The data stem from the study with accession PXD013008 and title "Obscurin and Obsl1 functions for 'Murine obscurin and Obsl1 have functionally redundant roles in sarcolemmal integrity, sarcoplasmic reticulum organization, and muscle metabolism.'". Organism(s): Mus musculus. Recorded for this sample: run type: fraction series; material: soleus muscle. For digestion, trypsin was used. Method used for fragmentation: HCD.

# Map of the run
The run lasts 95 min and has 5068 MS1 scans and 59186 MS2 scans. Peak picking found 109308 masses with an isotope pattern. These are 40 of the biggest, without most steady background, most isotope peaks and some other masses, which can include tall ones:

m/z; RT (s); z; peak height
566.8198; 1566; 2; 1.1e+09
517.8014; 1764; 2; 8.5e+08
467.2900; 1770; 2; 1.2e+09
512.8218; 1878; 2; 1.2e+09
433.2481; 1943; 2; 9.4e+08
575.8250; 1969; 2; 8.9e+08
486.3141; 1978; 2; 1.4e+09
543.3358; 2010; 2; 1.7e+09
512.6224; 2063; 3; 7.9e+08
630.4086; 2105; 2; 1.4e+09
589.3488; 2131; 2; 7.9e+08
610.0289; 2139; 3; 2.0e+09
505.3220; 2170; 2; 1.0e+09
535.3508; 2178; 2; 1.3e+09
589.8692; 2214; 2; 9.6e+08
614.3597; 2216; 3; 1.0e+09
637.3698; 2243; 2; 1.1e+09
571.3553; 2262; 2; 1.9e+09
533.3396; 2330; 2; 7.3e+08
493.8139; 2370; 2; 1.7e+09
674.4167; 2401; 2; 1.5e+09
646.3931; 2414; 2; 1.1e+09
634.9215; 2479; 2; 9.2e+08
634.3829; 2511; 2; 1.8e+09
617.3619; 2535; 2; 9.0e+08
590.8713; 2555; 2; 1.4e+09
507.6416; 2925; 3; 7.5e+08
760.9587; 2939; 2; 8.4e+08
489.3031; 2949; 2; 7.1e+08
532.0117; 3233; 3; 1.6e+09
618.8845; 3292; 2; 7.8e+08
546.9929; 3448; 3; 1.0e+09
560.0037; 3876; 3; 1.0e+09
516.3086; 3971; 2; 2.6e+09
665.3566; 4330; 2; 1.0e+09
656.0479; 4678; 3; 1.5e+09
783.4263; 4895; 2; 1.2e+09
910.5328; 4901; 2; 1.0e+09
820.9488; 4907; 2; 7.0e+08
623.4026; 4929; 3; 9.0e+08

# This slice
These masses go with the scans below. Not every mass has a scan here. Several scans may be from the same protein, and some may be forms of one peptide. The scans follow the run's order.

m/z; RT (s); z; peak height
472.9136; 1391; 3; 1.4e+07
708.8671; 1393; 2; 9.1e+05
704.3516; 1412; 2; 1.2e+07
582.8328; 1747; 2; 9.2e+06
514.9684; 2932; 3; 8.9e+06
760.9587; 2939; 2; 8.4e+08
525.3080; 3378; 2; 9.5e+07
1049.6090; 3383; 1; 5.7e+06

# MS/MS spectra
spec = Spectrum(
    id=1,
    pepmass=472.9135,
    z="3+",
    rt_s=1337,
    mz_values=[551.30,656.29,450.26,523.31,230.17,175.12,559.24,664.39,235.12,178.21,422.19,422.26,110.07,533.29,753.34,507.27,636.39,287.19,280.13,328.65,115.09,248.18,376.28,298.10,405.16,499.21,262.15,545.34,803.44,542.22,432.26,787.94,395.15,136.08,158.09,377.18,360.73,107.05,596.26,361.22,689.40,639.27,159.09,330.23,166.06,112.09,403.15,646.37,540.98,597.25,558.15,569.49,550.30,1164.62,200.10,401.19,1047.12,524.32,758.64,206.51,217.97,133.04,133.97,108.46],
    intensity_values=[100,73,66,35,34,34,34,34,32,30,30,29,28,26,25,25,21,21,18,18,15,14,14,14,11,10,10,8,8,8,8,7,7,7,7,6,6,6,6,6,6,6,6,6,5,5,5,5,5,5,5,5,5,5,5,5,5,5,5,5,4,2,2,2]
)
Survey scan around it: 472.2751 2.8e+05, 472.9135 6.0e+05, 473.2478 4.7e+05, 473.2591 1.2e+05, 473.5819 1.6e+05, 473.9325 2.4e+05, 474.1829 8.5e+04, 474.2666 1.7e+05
Assigned peaks: y1 (175.12), y2 (262.15), y3 (422.19), y4 (559.24), y4^2 (280.13), y5 (656.29), y5^2 (328.65), y6 (753.34), y6^2 (377.18), b1 (287.19), b2 (450.26), b3 (551.30), b4 (664.39), y1-NH3 (158.09), y3-NH3 (405.16), y4-NH3 (542.22), y5-NH3 (639.27), b3-H2O (533.29), a2 (422.26), a3 (523.31), a4 (636.39), int PH (235.12), int HC(+57.02) (298.10), int PHC(+57.02) (395.15), imm H (110.07), imm R-NH3 (112.09), imm C(cam) (133.04), imm Y (136.08), cleaved tag (230.17)
Ranked matches:
1. (+229.16)-GYTLPPHC(+57.02)SR (99%)
From: Creatine kinase M-type (Ckm, P07310)

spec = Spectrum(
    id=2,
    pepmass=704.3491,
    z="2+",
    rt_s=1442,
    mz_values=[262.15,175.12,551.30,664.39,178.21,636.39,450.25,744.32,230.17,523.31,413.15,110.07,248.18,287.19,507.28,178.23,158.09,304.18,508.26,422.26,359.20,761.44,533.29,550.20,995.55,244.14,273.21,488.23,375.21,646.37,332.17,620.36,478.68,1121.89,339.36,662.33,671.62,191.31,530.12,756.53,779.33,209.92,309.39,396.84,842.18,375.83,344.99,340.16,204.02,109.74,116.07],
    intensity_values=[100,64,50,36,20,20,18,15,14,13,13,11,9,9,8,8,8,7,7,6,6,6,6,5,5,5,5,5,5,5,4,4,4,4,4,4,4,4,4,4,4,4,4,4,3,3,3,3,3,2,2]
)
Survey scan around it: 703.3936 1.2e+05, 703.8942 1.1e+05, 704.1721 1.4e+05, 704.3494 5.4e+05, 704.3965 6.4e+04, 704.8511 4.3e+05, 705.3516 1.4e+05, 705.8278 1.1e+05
Against scan 1, this peptide measures about 9.04 Da lighter. The peaks in common include that scan's b1, b2, b3, b4, y1 and y2. Moved by the same mass: that scan's y3 to 413.15, y4 to 550.20, y6 to 744.32.
Assigned peaks: y1 (175.12), y2 (262.15), y3 (413.15), y4 (550.20), y6 (744.32), b1 (287.19), b2 (450.25), b3 (551.30), b4 (664.39), b5 (761.44), b7 (995.55), y1-NH3 (158.09), y2-H2O (244.14), b3-H2O (533.29), b4-H2O (646.37), a2 (422.26), a3 (523.31), a4 (636.39), int PPH (332.17), imm H (110.07), cleaved tag (230.17)
Ranked matches:
1. (+229.16)-GYTLPPHC(+47.98)SR (90%)
From: Creatine kinase M-type (Ckm, P07310)

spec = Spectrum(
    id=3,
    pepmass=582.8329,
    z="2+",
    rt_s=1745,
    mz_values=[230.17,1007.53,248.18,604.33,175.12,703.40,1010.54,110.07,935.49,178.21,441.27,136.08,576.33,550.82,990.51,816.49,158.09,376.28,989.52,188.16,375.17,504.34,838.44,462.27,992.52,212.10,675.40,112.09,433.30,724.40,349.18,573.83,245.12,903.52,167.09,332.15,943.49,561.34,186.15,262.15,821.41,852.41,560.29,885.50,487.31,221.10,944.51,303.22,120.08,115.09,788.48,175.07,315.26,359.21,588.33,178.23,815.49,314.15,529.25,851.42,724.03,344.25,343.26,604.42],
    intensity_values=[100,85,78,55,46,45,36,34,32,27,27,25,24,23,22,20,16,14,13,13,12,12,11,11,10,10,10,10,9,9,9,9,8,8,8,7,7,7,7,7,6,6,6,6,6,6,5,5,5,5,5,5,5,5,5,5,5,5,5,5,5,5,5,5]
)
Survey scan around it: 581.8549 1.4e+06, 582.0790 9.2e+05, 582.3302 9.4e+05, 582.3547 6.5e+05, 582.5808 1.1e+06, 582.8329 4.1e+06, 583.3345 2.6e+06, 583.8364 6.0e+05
Assigned peaks: y1 (175.12), y2 (262.15), y3 (349.18), y4 (462.27), y5 (561.34), y6 (724.40), y7 (838.44), b2 (441.27), b3 (604.33), b4 (703.40), b5 (816.49), b6 (903.52), y1-NH3 (158.09), y2-NH3 (245.12), y3-NH3 (332.15), y7-NH3 (821.41), b6-H2O (885.50), a3 (576.33), a4 (675.40), precursor-H2O^2 (573.83), imm R-NH3 (112.09), imm Y (136.08), cleaved tag (230.17)
Ranked matches:
1. (+229.16)-PNYVLSSR (99%)
From: Creatine kinase M-type (Ckm, P07310) (or a close relative)

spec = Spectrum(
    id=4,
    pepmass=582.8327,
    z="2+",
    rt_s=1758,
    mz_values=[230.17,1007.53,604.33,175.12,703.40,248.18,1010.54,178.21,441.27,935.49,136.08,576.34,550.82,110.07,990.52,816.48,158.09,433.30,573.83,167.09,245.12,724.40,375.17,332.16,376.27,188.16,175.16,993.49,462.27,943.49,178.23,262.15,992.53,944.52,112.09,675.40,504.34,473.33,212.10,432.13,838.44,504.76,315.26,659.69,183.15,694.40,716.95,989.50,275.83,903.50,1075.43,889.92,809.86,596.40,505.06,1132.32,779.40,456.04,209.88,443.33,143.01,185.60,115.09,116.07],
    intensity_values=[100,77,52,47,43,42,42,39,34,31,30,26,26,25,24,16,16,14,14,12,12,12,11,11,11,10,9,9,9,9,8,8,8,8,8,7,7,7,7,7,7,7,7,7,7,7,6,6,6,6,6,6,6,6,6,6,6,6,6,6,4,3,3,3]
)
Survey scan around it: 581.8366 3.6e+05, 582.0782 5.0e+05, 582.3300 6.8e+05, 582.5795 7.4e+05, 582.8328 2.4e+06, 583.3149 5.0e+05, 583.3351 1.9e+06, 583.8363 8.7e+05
The same precursor as scan 3 and at about the same time. Recurring here: that scan's b3, b4, b5, y1, y2, y4, y6 and y7.
Assigned peaks: y1 (175.12), y2 (262.15), y4 (462.27), y6 (724.40), y7 (838.44), b2 (441.27), b3 (604.33), b4 (703.40), b5 (816.48), y1-NH3 (158.09), y2-NH3 (245.12), y3-NH3 (332.16), a3 (576.34), a4 (675.40), precursor-H2O^2 (573.83), imm R-NH3 (112.09), imm Y (136.08), cleaved tag (230.17)
Ranked matches:
1. (+229.16)-PNYVLSSR (99%)
From: Creatine kinase M-type (Ckm, P07310) (or a close relative)

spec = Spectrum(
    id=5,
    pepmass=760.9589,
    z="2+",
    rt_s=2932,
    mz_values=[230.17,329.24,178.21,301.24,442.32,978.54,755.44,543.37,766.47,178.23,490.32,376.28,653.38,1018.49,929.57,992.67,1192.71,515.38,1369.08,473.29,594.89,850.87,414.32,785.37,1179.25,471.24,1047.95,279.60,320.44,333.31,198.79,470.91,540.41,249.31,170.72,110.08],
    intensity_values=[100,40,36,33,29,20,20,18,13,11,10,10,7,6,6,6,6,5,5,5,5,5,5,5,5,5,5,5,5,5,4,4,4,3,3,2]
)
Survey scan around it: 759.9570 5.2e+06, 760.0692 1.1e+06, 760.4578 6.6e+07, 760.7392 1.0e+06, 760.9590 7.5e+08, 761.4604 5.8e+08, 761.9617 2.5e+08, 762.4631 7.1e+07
Assigned peaks: y1 (376.28), y2 (490.32), y3 (653.38), y4 (766.47), y6 (978.54), b1 (329.24), b2 (442.32), b3 (543.37), b5 (755.44), y2-NH3 (473.29), a1 (301.24), a2 (414.32), a3 (515.38), cleaved tag (230.17)
Ranked matches:
1. (+229.16)-VLTPDLYNK(+229.16) (99%)
From: Creatine kinase M-type (Ckm, P07310)

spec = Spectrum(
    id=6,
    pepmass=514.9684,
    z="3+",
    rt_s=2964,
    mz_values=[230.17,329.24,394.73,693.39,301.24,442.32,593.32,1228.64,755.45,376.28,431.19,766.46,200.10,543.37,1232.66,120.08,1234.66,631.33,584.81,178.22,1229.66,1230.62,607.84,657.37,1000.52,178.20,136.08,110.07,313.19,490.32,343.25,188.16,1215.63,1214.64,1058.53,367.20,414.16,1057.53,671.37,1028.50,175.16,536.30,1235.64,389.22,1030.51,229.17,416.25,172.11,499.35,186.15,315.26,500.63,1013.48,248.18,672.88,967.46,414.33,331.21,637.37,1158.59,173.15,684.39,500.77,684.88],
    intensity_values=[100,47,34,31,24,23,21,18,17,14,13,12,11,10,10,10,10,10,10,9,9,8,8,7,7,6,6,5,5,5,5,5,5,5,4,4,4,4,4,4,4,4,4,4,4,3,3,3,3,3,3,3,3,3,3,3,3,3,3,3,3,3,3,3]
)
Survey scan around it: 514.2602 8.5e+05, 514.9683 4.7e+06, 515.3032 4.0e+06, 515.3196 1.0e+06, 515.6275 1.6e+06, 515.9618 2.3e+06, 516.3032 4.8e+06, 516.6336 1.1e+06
Compared with scan 5, this peptide measures about 21.98 Da heavier. Shared peaks include scan 5's b1, b2, b3, y1, y2 and y4. Shifted by that mass: that scan's y6 to 1000.52.
Assigned peaks: y1 (376.28), y2 (490.32), y4 (766.46), y6 (1000.52), y6^2 (500.77), y8 (1214.64), y8^2 (607.84), b1 (329.24), b2 (442.32), b3 (543.37), a1 (301.24), a2 (414.33), int D(+21.98)LY (414.16), imm Y (136.08), cleaved tag (230.17)
Ranked matches:
1. (+229.16)-VLTPDLYNK(+229.16) plus a sodium ion in place of a proton (+21.982 Da), site not determined (90%)
From: Creatine kinase M-type (Ckm, P07310)

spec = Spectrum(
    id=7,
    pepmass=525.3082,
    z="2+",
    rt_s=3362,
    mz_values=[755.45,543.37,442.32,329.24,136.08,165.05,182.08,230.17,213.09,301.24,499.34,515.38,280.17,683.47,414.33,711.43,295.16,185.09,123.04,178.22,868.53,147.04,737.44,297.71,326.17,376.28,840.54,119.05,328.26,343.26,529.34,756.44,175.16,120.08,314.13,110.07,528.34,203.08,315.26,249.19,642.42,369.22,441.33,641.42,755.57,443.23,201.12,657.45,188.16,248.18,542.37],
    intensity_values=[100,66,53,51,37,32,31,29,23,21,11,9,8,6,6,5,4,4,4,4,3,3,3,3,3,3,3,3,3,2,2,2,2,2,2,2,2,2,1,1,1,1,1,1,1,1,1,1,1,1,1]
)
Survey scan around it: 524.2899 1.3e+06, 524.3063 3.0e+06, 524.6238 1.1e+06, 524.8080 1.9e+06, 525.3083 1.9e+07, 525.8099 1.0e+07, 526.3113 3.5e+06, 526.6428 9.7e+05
Against scan 5, the neutral mass is about 471.30 Da lighter. The peaks in common include that scan's b1, b2, b3 and b5. Moved by the same mass: that scan's y3 to 182.08 (y1 here), y4 to 295.16 (y2 here).
Assigned peaks: y1 (182.08), y2 (295.16), b1 (329.24), b2 (442.32), b3 (543.37), b5 (755.45), b6 (868.53), b5-H2O (737.44), a1 (301.24), a2 (414.33), a3 (515.38), a6 (840.54), int PD-CO (185.09), int PD (213.09), int TPD (314.13), int PDL (326.17), imm Y (136.08), cleaved tag (230.17)
Ranked matches:
1. (+229.16)-VLTPDLY (90%)
From: Creatine kinase M-type (Ckm, P07310)

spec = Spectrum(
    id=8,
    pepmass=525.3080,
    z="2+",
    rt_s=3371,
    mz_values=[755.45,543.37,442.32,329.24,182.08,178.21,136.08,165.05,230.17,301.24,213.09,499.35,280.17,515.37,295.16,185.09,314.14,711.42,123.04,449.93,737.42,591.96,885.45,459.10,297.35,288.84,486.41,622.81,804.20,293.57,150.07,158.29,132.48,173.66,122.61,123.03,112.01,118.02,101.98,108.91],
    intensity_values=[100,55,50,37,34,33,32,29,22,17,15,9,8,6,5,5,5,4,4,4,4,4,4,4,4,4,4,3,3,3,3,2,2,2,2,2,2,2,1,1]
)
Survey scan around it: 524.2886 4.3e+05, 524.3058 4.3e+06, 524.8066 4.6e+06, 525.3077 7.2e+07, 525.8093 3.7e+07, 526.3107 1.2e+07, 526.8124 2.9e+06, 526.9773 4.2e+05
The same precursor as scan 7 and at about the same time. Recurring here: scan 7's b1, b2, b3, b5, y1 and y2.
Assigned peaks: y1 (182.08), y2 (295.16), b1 (329.24), b2 (442.32), b3 (543.37), b5 (755.45), a1 (301.24), a3 (515.37), int PD-CO (185.09), int PD (213.09), int TPD (314.14), imm Y (136.08), cleaved tag (230.17)
Ranked matches:
1. (+229.16)-VLTPDLY (90%)
From: Creatine kinase M-type (Ckm, P07310)

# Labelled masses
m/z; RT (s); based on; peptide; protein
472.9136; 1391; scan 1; (+229.16)-GYTLPPHC(+57.02)SR; Ckm
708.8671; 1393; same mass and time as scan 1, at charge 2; (+229.16)-GYTLPPHC(+57.02)SR; Ckm
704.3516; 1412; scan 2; (+229.16)-GYTLPPHC(+47.98)SR; Ckm
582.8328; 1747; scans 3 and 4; (+229.16)-PNYVLSSR; Ckm (or a close relative)
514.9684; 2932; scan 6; (+229.16)-VLTPDLYNK(+229.16) with a sodium ion in place of a proton (+21.982 Da); the site is not settled; Ckm
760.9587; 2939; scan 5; (+229.16)-VLTPDLYNK(+229.16); Ckm
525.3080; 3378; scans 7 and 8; (+229.16)-VLTPDLY; Ckm
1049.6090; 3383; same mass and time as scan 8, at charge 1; (+229.16)-VLTPDLY; Ckm

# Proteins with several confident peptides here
- Scans 1, 2, 3, 4, 5, 6, 7 and 8: 4 peptides of Creatine kinase M-type (Ckm, P07310). These scans cover residues 33-41, 123-130 and 139-148 of its 381 residues. 1 of the peptides could also come from a close relative.